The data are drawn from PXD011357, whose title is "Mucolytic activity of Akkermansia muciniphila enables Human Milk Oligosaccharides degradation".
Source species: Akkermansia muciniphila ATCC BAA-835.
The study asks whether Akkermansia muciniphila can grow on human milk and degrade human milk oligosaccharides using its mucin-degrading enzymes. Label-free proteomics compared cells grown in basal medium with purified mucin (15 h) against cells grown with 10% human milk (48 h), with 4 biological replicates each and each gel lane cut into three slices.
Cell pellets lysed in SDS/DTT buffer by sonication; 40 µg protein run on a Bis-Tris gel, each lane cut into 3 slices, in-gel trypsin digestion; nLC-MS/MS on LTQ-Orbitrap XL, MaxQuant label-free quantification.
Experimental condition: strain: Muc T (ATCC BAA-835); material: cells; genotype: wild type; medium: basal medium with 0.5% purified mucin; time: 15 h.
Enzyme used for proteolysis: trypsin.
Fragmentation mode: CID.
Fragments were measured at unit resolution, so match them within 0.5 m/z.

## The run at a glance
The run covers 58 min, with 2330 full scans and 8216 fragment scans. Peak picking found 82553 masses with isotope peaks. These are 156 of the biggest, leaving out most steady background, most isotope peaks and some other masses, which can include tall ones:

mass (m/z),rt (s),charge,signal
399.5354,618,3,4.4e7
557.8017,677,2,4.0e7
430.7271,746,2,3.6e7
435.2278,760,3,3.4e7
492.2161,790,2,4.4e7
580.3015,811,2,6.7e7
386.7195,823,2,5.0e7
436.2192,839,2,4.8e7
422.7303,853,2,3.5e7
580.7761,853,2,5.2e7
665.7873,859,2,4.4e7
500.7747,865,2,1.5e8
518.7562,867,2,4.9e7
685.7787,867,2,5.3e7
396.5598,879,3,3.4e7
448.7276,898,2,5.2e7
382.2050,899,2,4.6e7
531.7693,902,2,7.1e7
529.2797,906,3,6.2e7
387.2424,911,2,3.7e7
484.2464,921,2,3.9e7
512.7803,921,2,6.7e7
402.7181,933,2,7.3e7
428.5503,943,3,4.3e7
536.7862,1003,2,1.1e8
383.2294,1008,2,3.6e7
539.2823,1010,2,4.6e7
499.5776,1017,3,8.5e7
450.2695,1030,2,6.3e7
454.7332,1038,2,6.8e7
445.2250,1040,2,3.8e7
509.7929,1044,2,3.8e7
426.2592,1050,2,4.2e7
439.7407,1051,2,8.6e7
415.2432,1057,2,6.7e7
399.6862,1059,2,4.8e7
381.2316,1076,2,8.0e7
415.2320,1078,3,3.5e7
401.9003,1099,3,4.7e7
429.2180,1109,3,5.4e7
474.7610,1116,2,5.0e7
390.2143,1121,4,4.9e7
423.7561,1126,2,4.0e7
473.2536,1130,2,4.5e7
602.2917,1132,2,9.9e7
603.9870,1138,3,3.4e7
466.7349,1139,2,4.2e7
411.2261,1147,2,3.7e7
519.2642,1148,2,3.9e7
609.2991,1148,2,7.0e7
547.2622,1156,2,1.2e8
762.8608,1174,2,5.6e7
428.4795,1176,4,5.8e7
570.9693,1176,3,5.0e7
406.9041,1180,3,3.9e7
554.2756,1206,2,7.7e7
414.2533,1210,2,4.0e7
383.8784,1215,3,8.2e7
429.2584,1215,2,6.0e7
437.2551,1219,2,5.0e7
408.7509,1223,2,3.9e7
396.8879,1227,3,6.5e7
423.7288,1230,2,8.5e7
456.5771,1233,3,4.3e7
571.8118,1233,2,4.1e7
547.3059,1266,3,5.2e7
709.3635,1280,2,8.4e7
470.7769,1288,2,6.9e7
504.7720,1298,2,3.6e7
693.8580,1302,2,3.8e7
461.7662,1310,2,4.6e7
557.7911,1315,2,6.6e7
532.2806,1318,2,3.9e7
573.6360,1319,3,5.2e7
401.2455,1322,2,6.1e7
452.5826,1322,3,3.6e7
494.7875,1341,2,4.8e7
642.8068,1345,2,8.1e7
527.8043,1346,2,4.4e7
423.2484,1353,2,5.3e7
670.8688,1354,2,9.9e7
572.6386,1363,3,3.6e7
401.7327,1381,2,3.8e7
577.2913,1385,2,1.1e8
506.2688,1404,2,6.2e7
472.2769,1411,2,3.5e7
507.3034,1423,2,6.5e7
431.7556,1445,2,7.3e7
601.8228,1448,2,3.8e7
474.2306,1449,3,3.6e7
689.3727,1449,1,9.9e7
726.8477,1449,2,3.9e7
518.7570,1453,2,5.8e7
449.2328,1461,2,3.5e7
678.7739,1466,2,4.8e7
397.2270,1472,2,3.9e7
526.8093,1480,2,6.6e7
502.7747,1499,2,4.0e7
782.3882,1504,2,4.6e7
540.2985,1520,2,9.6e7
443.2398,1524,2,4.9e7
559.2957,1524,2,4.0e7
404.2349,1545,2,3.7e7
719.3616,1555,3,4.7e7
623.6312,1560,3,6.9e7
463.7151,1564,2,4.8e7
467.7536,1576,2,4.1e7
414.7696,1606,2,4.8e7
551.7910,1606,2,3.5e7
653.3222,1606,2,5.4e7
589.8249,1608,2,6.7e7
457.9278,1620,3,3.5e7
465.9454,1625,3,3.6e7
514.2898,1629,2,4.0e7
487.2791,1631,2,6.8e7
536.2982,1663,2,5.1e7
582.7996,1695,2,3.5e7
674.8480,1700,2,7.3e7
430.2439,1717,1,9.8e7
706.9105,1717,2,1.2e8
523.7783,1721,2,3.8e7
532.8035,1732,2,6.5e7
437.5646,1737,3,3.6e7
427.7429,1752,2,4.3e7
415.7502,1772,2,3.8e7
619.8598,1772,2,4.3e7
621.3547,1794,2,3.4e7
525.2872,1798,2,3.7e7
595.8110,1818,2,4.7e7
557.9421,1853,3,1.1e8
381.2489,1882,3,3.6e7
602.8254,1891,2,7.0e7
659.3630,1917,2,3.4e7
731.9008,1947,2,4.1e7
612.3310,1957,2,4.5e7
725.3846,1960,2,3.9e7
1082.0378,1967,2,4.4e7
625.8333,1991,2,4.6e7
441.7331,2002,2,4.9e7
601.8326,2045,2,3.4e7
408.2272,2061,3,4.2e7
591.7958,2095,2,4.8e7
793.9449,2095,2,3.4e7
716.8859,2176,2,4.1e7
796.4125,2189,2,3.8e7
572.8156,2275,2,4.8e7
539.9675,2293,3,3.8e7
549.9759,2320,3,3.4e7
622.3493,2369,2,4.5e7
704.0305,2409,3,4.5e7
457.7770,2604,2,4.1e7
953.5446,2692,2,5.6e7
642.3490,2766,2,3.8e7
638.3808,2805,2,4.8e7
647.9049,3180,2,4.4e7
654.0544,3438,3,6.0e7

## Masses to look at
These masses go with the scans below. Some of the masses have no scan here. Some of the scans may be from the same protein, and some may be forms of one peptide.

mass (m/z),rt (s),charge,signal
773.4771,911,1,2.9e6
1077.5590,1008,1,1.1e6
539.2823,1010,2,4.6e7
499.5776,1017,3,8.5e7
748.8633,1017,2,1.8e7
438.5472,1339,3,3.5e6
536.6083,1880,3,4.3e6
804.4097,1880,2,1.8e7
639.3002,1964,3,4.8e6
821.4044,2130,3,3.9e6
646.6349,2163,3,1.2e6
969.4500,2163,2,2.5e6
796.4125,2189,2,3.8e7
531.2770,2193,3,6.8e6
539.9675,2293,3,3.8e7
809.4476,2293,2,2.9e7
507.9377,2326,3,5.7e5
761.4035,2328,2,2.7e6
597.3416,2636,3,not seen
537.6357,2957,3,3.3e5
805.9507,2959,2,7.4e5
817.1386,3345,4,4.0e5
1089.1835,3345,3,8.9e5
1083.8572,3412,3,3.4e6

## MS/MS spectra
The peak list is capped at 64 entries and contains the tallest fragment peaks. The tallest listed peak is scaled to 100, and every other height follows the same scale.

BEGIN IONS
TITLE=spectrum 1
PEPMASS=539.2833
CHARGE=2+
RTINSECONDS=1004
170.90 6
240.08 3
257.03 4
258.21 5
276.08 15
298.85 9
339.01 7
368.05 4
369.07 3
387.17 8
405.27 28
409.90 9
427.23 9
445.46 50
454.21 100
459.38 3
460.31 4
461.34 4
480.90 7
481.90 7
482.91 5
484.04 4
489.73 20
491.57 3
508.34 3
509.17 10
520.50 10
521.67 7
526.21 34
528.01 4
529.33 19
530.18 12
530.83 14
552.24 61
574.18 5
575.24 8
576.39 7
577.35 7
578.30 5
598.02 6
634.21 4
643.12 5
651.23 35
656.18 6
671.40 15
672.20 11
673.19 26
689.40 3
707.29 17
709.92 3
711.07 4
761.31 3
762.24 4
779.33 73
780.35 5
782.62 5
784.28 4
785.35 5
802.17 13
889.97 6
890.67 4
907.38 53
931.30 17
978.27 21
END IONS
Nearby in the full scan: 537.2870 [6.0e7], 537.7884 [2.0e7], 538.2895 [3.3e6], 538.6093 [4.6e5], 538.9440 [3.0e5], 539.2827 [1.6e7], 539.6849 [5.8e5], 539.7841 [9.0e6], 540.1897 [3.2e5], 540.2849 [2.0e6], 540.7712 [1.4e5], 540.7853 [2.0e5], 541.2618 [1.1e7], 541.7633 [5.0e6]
Proposed sequence: VAQQVFEEK
Match probability: 99%
Fragment annotation: 170.90 is b2+, 276.08 is y2+, 298.85 is b3+, 387.17 is y3-H2O+, 405.27 is y3+, 427.23 is b4+, 454.21 is y7++, 489.73 is y8++, 508.34 is b5-H2O+, 509.17 is b5-NH3+, 526.21 is b5+, 552.24 is y4+, 634.21 is y5-NH3+, 651.23 is y5+, 656.18 is b6-NH3+, 673.19 is b6+, 761.31 is y6-H2O+, 762.24 is y6-NH3+, 779.33 is y6+, 780.35 is y6+ isotope, 784.28 is b7-H2O+, 785.35 is b7-NH3+, 802.17 is b7+, 907.38 is y7+, 931.30 is b8+, 978.27 is y8+

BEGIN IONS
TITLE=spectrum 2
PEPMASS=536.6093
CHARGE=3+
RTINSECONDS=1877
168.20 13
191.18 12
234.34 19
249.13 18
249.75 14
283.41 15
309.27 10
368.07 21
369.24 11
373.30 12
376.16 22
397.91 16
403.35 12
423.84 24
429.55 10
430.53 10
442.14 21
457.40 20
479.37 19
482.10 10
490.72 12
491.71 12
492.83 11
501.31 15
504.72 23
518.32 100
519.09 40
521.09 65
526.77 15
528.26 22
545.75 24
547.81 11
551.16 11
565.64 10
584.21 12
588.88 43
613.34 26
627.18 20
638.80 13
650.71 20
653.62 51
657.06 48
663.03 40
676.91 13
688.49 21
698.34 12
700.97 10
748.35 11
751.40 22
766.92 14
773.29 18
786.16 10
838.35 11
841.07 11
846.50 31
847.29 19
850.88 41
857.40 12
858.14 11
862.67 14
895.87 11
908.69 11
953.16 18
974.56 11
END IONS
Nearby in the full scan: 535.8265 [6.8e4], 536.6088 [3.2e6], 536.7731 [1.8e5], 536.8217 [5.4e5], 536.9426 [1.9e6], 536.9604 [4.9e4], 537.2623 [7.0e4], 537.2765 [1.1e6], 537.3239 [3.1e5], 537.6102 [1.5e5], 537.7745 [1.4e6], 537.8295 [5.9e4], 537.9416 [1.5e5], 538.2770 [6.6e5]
Proposed sequence: LGIAYPEITEM[Oxidation]QAR
Match probability: 99%
Fragment annotation: 429.55 is b8++, 518.32 is b5+, 521.09 is y4+, 545.75 is y9++, 663.03 is y11++, 751.40 is y6+, 857.40 is b8+

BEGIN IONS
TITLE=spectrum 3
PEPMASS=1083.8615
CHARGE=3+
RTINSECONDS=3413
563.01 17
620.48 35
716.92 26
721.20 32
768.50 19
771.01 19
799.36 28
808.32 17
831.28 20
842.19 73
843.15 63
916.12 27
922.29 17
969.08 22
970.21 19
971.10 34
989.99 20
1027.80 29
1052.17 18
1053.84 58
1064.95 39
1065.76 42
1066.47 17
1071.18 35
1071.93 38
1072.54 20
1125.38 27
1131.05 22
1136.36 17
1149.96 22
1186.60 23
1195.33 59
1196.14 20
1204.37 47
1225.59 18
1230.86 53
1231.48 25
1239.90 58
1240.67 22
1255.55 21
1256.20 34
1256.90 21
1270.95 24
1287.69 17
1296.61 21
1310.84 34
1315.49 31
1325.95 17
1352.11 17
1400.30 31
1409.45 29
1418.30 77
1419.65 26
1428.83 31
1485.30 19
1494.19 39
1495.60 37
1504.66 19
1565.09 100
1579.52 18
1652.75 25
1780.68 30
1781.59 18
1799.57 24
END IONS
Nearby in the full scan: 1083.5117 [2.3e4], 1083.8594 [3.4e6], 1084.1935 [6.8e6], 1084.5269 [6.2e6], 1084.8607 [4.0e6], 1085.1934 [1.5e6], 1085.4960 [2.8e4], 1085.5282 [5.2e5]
Proposed sequence: AAVTADEIAETAQFFSFGTNDLTQTGLGMSR
Match probability: 90%
Fragment annotation: 563.01 is y5+, 721.20 is y7+, 771.01 is b8+, 799.36 is y15++, 831.28 is y8-H2O+, 842.19 is b9+, 916.12 is y17++, 971.10 is b10+, 989.99 is y18++, 1053.84 is y19++, 1072.54 is b11+, 1125.38 is b12-H2O+, 1131.05 is y21-H2O++, 1204.37 is y22++, 1239.90 is y23++, 1256.20 is b24-H2O++, 1296.61 is y24++, 1315.49 is b25++, 1352.11 is y25-H2O++, 1400.30 is b27++, 1409.45 is y26-H2O++, 1418.30 is y26++ or b14+, 1428.83 is b28++, 1504.66 is y28++, 1652.75 is b16+, 1799.57 is b17+

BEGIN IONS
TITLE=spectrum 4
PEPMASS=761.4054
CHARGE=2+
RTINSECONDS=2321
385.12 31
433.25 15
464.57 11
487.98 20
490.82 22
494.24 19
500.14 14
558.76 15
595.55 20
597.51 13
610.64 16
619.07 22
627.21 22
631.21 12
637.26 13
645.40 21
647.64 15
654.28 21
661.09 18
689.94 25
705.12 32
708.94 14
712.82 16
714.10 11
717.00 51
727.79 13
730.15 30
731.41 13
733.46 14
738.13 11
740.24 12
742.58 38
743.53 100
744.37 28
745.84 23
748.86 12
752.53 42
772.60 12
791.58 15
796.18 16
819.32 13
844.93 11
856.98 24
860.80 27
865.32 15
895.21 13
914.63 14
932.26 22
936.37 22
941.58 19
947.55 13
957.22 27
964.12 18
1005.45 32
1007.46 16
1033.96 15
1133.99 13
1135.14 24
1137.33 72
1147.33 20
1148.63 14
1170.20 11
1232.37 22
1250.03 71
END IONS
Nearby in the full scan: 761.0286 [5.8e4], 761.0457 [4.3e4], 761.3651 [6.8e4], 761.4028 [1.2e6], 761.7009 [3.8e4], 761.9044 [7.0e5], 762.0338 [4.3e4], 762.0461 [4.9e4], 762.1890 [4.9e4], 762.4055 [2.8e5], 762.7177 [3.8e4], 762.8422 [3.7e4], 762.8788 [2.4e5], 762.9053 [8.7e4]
Proposed sequence: VDYLVGTM[Oxidation]IEIPR
Match probability: 95%
Fragment annotation: 385.12 is y3+, 627.21 is y5+, 654.28 is y11++, 730.15 is b7-H2O+, 752.53 is parent-H2O++, 895.21 is b8+, 932.26 is y8+, 1137.33 is b10+, 1232.37 is b11-H2O+

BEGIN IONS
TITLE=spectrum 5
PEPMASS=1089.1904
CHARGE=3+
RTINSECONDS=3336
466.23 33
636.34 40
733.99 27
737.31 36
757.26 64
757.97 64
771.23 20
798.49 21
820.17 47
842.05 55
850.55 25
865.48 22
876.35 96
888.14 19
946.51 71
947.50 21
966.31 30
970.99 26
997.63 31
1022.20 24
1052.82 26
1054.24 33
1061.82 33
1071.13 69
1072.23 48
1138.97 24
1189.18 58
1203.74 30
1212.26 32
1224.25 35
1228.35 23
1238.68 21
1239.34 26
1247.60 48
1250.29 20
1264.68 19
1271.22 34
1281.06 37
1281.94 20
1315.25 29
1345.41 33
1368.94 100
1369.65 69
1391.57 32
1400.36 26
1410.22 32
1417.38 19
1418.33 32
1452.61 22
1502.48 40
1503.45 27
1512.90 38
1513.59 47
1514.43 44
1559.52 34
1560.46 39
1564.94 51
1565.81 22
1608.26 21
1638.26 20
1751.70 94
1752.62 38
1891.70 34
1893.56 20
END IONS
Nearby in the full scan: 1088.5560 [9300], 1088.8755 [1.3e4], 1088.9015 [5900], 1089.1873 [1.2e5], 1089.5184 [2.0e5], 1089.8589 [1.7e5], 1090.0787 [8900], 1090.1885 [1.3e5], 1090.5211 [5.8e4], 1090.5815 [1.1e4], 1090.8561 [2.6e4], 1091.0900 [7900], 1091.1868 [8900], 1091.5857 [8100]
Against scan 3, this peptide measures about 15.99 Da heavier. Recurring here: that scan's b8+, b9+ and b25++. Shifted by that mass, divided by the ion's charge: that scan's y7+ to 737.31, y18++ to 997.63, y19++ to 1061.82, y22++ to 1212.26, y23++ to 1247.60.
Proposed sequence: AAVTADEIAETAQFFSFGTNDLTQTGLGM[Oxidation]SR
Match probability: 99%
Fragment annotation: 466.23 is y4+, 636.34 is y6+ or b13++, 733.99 is y14++, 737.31 is y7+, 771.23 is b8+, 798.49 is y15-H2O++ or y15-NH3++, 842.05 is b9+, 850.55 is y16++, 865.48 is y8+, 966.31 is y9+, 997.63 is y18++, 1052.82 is y19-H2O++, 1054.24 is b11-H2O+, 1061.82 is y19++, 1138.97 is y21-H2O++, 1203.74 is y22-H2O++ or y22-NH3++, 1212.26 is y22++, 1239.34 is y23-NH3++ or y23-H2O++, 1247.60 is y23++, 1264.68 is b24++, 1271.22 is b13+, 1315.25 is b25++, 1368.94 is y25++, 1400.36 is b27++ or b14-H2O+, 1417.38 is y26-H2O++, 1418.33 is b14+, 1502.48 is b29++, 1512.90 is y28++

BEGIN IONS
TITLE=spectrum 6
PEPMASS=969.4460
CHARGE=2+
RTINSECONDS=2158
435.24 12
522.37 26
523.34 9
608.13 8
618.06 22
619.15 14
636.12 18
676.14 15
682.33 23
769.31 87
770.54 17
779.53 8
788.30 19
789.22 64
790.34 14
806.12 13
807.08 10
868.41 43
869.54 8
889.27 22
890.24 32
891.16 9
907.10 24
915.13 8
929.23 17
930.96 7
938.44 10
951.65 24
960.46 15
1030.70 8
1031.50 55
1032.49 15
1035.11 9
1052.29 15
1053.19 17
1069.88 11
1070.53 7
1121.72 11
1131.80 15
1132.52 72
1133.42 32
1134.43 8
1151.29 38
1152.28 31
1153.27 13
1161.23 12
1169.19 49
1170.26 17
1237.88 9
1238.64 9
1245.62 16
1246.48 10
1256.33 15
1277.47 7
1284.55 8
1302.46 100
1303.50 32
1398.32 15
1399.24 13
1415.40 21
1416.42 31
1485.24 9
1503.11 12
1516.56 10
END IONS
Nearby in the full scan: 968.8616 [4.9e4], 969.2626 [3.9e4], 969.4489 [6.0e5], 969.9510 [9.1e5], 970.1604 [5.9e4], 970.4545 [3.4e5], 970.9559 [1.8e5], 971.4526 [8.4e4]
Proposed sequence: FC[Carbamidomethyl]NTLGLTYVSC[Carbamidomethyl]SPYR
Match probability: 99%
Fragment annotation: 435.24 is y3+, 522.37 is y4+, 523.34 is y4+ isotope, 608.13 is a5+, 618.06 is b5-H2O+, 636.12 is b5+, 676.14 is b6-NH3+, 682.33 is y5+, 769.31 is y6+, 788.30 is b7-H2O+, 789.22 is b7-NH3+, 790.34 is b7-NH3+ isotope, 806.12 is b7+, 868.41 is y7+, 869.54 is y7+ isotope, 889.27 is b8-H2O+, 960.46 is parent-H2O++, 1031.50 is y8+, 1032.49 is y8+ isotope, 1052.29 is b9-H2O+, 1070.53 is b9+, 1132.52 is y9+, 1133.42 is y9+ isotope, 1238.64 is b11-H2O+, 1245.62 is y10+, 1246.48 is y10+ isotope, 1256.33 is b11+, 1284.55 is y11-H2O+, 1302.46 is y11+, 1303.50 is y11+ isotope, 1415.40 is y12+, 1416.42 is b12+, 1516.56 is y13+

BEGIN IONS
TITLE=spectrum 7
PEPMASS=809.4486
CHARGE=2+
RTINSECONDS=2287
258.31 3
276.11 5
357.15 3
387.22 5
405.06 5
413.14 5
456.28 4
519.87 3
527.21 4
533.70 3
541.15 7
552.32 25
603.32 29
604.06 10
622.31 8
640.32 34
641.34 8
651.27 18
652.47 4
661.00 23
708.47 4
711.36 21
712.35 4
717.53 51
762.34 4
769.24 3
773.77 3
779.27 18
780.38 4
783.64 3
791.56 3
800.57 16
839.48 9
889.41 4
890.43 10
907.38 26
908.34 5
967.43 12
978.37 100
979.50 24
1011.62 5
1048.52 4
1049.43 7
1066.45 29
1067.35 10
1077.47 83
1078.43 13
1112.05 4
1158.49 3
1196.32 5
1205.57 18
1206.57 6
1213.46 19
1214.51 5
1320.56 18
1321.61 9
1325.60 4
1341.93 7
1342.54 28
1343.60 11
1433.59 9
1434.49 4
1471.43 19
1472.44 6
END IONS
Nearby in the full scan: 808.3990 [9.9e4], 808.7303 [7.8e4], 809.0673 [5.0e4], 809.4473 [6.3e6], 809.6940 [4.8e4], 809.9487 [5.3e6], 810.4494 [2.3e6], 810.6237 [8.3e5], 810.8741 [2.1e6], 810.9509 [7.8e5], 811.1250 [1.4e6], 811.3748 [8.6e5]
Against scan 1, the neutral mass is about 540.33 Da heavier. Recurring here: scan 1's y2+, y3+, y4+, y5+, y6+, y7+ and y8+. Moved by the same mass: that scan's b2+ to 711.36 (b7+ here), b3+ to 839.48 (b8+ here), b4+ to 967.43 (b9+ here), b5+ to 1066.45 (b10+ here), b6+ to 1213.46 (b11+ here).
Proposed sequence: AIIDKVAQQVFEEK
Match probability: 99%
Fragment annotation: 276.11 is y2+, 387.22 is y3-H2O+, 405.06 is y3+, 413.14 is b4+, 533.70 is b10++, 541.15 is b5+, 552.32 is y4+, 603.32 is y10++, 622.31 is b6-H2O+, 640.32 is b6+, 641.34 is b6+ isotope, 651.27 is y5+, 652.47 is y5+ isotope, 661.00 is y11++, 711.36 is b7+, 712.35 is b7+ isotope, 717.53 is y12++, 762.34 is y6-NH3+, 773.77 is y13++, 779.27 is y6+, 780.38 is y6+ isotope, 800.57 is parent-H2O++, 839.48 is b8+, 889.41 is y7-H2O+, 907.38 is y7+, 908.34 is y7+ isotope, 967.43 is b9+, 978.37 is y8+, 979.50 is y8+ isotope, 1048.52 is b10-H2O+, 1049.43 is b10-NH3+, 1066.45 is b10+, 1067.35 is b10+ isotope, 1077.47 is y9+, 1078.43 is y9+ isotope, 1205.57 is y10+, 1206.57 is y10+ isotope, 1213.46 is b11+, 1214.51 is b11+ isotope, 1320.56 is y11+, 1321.61 is y11+ isotope, 1325.60 is b12-NH3+, 1342.54 is b12+, 1343.60 is b12+ isotope, 1433.59 is y12+, 1434.49 is y12+ isotope

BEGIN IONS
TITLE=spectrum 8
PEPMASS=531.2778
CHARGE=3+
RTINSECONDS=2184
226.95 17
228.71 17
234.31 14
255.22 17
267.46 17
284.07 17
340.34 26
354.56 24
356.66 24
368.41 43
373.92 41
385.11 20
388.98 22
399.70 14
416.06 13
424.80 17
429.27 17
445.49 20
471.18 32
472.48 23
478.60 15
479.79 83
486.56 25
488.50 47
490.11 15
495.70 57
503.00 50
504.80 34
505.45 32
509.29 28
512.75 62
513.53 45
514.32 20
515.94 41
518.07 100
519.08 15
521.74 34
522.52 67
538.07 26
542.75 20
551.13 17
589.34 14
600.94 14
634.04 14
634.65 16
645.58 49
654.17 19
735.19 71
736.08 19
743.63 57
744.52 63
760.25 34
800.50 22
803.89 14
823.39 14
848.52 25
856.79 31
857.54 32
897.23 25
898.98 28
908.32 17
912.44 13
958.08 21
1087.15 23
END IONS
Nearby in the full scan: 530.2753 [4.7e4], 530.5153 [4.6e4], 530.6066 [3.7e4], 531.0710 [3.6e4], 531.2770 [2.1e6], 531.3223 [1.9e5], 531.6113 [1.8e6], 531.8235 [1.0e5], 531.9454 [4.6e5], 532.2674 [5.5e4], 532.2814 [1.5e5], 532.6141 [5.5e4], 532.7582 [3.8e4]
Against scan 2, this peptide measures about 15.99 Da lighter. The peaks in common include that scan's b5+ and b8++. Shifted by that mass, divided by the ion's charge: scan 2's y6+ to 735.19, y9++ to 538.07.
Proposed sequence: LGIAYPEITEMQAR
Match probability: 99%
Fragment annotation: 284.07 is b3+, 373.92 is y3+, 424.80 is y7++, 429.27 is b8++, 479.79 is b9++, 518.07 is b5+, 519.08 is b5+ isotope, 538.07 is y9++, 634.04 is y5+, 735.19 is y6+, 736.08 is y6+ isotope

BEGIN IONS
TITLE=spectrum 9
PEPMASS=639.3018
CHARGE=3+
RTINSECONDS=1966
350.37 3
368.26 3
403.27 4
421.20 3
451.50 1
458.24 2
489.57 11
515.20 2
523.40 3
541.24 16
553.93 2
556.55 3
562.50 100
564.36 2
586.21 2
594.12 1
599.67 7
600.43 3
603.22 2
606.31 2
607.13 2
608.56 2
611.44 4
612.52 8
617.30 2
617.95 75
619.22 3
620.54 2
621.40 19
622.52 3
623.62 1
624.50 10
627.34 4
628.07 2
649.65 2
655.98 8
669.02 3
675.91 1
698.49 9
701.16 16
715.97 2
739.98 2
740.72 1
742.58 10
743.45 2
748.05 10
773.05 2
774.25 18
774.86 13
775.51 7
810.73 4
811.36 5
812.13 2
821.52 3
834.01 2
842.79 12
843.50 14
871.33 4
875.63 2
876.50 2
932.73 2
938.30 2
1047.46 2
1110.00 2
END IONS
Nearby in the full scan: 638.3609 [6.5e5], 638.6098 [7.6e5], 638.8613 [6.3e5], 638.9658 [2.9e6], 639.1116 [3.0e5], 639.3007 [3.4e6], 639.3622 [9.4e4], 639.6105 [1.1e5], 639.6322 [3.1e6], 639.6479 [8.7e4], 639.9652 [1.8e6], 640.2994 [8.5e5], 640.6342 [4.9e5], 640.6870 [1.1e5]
Proposed sequence: TEHM[Oxidation]FFEGDRIDFVR with an M+1 precursor
Match probability: 99%
Fragment annotation: 368.26 is b3+, 421.20 is y3+, 489.57 is y8++ or b8-H2O++, 562.50 is y13+++, 627.34 is y10++, 701.16 is y11++, 748.05 is b12++, 774.25 is y12++, 821.52 is b13++, 842.79 is y13++, 938.30 is b7+

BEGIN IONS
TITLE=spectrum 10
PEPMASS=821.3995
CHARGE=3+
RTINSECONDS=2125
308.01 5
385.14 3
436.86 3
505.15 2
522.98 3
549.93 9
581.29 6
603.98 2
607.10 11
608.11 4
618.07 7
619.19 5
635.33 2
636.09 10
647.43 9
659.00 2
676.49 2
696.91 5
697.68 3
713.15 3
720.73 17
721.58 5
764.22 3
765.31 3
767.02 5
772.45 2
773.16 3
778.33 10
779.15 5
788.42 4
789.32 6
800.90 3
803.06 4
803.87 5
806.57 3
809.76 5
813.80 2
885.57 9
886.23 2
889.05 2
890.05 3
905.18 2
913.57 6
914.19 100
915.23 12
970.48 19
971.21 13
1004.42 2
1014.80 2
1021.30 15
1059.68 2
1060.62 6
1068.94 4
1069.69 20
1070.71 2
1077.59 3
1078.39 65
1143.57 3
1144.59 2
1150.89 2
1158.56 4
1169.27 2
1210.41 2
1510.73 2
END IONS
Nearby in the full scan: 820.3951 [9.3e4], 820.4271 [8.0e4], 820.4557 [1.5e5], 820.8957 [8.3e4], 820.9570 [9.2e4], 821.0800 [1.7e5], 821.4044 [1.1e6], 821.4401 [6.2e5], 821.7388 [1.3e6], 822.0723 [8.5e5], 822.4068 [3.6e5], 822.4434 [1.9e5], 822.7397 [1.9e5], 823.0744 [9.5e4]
Proposed sequence: FC[Carbamidomethyl]NTLGLTYVSC[Carbamidomethyl]SPYRVPTAR
Match probability: 90%
Fragment annotation: 308.01 is b2+, 505.15 is b4-H2O+, 636.09 is b5+, 647.43 is y11++, 696.91 is y12++, 778.33 is y13++ or a7+, 788.42 is b7-H2O+, 789.32 is b7-NH3+, 800.90 is b14++, 806.57 is b7+, 885.57 is y15++, 914.19 is y16++, 970.48 is y17++, 1021.30 is y18++, 1078.39 is y19++

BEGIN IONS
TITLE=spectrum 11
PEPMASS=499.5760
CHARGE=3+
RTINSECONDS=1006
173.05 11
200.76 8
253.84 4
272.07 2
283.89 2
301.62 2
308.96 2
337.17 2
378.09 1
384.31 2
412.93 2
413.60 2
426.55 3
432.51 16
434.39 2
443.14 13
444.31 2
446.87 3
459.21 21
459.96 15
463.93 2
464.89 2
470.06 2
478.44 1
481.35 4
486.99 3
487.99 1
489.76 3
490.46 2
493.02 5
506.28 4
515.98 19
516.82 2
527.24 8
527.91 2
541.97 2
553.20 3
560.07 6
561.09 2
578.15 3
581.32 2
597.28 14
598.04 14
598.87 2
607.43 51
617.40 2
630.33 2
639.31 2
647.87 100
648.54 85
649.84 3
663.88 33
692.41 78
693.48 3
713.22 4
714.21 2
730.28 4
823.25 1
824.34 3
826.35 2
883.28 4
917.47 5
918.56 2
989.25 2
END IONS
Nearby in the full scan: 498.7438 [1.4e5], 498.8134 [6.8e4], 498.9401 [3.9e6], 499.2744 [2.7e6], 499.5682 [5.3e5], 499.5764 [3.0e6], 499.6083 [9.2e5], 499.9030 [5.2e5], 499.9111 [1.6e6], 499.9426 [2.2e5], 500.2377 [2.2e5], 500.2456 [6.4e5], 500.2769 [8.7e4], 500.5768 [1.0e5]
Proposed sequence: LGIC[Carbamidomethyl]GEHGGDPASVK
Match probability: 99%
Fragment annotation: 384.31 is b7++, 432.51 is b9-H2O++, 443.14 is y13+++, 527.24 is y11++, 607.43 is y12++, 630.33 is b6+, 663.88 is y13++, 692.41 is y14++, 730.28 is y8+, 824.34 is b8+

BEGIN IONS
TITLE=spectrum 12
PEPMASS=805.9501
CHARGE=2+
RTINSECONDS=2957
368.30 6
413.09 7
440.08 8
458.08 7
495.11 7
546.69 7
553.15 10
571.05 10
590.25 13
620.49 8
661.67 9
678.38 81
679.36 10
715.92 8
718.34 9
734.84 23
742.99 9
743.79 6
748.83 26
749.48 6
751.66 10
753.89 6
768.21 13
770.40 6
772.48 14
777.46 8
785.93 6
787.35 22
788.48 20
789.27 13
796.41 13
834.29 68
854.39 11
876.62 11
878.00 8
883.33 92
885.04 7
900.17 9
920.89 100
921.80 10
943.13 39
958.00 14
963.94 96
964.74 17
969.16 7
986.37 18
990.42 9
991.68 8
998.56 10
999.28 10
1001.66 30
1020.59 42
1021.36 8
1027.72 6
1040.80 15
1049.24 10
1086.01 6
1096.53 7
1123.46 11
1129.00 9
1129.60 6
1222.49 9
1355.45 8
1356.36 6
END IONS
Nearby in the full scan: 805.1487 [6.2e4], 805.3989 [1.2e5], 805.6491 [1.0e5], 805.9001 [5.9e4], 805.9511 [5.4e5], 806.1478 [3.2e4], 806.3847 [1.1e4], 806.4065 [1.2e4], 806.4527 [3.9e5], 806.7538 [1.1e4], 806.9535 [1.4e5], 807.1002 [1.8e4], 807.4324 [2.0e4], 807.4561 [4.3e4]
Proposed sequence: AALPEADPLIANFIR
Match probability: 90%
Fragment annotation: 553.15 is b6+, 620.49 is y5+, 678.38 is y12++, 734.84 is y13++, 770.40 is y14++, 991.68 is b10+, 1129.60 is y10+

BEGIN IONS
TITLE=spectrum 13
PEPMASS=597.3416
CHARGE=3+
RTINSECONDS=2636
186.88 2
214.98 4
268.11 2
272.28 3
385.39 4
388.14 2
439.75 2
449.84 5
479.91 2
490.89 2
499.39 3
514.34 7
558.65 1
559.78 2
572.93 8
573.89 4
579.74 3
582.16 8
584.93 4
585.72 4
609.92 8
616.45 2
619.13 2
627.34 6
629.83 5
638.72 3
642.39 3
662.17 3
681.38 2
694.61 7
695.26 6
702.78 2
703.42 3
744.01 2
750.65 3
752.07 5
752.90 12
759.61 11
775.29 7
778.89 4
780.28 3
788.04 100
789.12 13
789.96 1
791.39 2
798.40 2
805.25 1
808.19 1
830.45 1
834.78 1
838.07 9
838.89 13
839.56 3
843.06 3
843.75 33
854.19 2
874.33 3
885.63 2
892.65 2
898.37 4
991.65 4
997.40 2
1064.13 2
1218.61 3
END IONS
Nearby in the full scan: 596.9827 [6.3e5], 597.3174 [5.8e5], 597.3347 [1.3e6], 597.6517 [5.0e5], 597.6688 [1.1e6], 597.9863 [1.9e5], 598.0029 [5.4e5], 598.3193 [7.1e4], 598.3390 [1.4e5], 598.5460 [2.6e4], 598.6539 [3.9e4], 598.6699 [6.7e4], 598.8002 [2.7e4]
Proposed sequence: GVKVDYLVGTMIEIPR
Match probability: 90%
Fragment annotation: 268.11 is b3-NH3+, 272.28 is y2+, 385.39 is y3+, 514.34 is y4+, 582.16 is b11++, 627.34 is y5+, 662.17 is b6+, 703.42 is b13++, 759.61 is b14++, 775.29 is b7+, 874.33 is b8+

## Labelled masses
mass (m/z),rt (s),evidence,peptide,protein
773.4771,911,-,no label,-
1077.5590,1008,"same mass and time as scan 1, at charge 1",VAQQVFEEK,"Pyruvate, phosphate dikinase (B2UNS1)"
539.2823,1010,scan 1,VAQQVFEEK,"Pyruvate, phosphate dikinase (B2UNS1)"
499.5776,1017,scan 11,LGIC[Carbamidomethyl]GEHGGDPASVK,"Pyruvate, phosphate dikinase (B2UNS1)"
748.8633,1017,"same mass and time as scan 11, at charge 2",LGIC[Carbamidomethyl]GEHGGDPASVK,"Pyruvate, phosphate dikinase (B2UNS1)"
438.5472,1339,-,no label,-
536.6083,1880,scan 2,LGIAYPEITEM[Oxidation]QAR,"Pyruvate, phosphate dikinase (B2UNS1)"
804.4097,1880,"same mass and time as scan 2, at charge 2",LGIAYPEITEM[Oxidation]QAR,"Pyruvate, phosphate dikinase (B2UNS1)"
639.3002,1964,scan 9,TEHM[Oxidation]FFEGDRIDFVR with an M+1 precursor,"Pyruvate, phosphate dikinase (B2UNS1)"
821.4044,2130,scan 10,FC[Carbamidomethyl]NTLGLTYVSC[Carbamidomethyl]SPYRVPTAR,"Pyruvate, phosphate dikinase (B2UNS1)"
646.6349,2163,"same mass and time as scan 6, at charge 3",FC[Carbamidomethyl]NTLGLTYVSC[Carbamidomethyl]SPYR,"Pyruvate, phosphate dikinase (B2UNS1)"
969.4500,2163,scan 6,FC[Carbamidomethyl]NTLGLTYVSC[Carbamidomethyl]SPYR,"Pyruvate, phosphate dikinase (B2UNS1)"
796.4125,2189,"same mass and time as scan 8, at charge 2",LGIAYPEITEMQAR,"Pyruvate, phosphate dikinase (B2UNS1)"
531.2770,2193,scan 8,LGIAYPEITEMQAR,"Pyruvate, phosphate dikinase (B2UNS1)"
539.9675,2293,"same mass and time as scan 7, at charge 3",AIIDKVAQQVFEEK,"Pyruvate, phosphate dikinase (B2UNS1)"
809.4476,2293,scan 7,AIIDKVAQQVFEEK,"Pyruvate, phosphate dikinase (B2UNS1)"
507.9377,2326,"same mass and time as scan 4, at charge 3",VDYLVGTM[Oxidation]IEIPR,"Pyruvate, phosphate dikinase (B2UNS1)"
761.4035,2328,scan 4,VDYLVGTM[Oxidation]IEIPR,"Pyruvate, phosphate dikinase (B2UNS1)"
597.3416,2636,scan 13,GVKVDYLVGTMIEIPR,"Pyruvate, phosphate dikinase (B2UNS1)"
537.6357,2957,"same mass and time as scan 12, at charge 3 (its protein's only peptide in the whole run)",AALPEADPLIANFIR,TPR repeat-containing protein (B2UMN8) (rests on one peptide)
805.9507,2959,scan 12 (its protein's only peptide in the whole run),AALPEADPLIANFIR,TPR repeat-containing protein (B2UMN8) (rests on one peptide)
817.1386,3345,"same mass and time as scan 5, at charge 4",AAVTADEIAETAQFFSFGTNDLTQTGLGM[Oxidation]SR,"Pyruvate, phosphate dikinase (B2UNS1)"
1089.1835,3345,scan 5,AAVTADEIAETAQFFSFGTNDLTQTGLGM[Oxidation]SR,"Pyruvate, phosphate dikinase (B2UNS1)"
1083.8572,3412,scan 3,AAVTADEIAETAQFFSFGTNDLTQTGLGMSR,"Pyruvate, phosphate dikinase (B2UNS1)"

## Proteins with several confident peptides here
- Scans 1, 2, 3, 4, 5, 6, 7, 8, 9, 10, 11 and 13: 10 peptides of Pyruvate, phosphate dikinase (Amuc_1974, B2UNS1). These scans cover residues 602-616, 709-722, 759-819 and 868-903 of its 914 residues.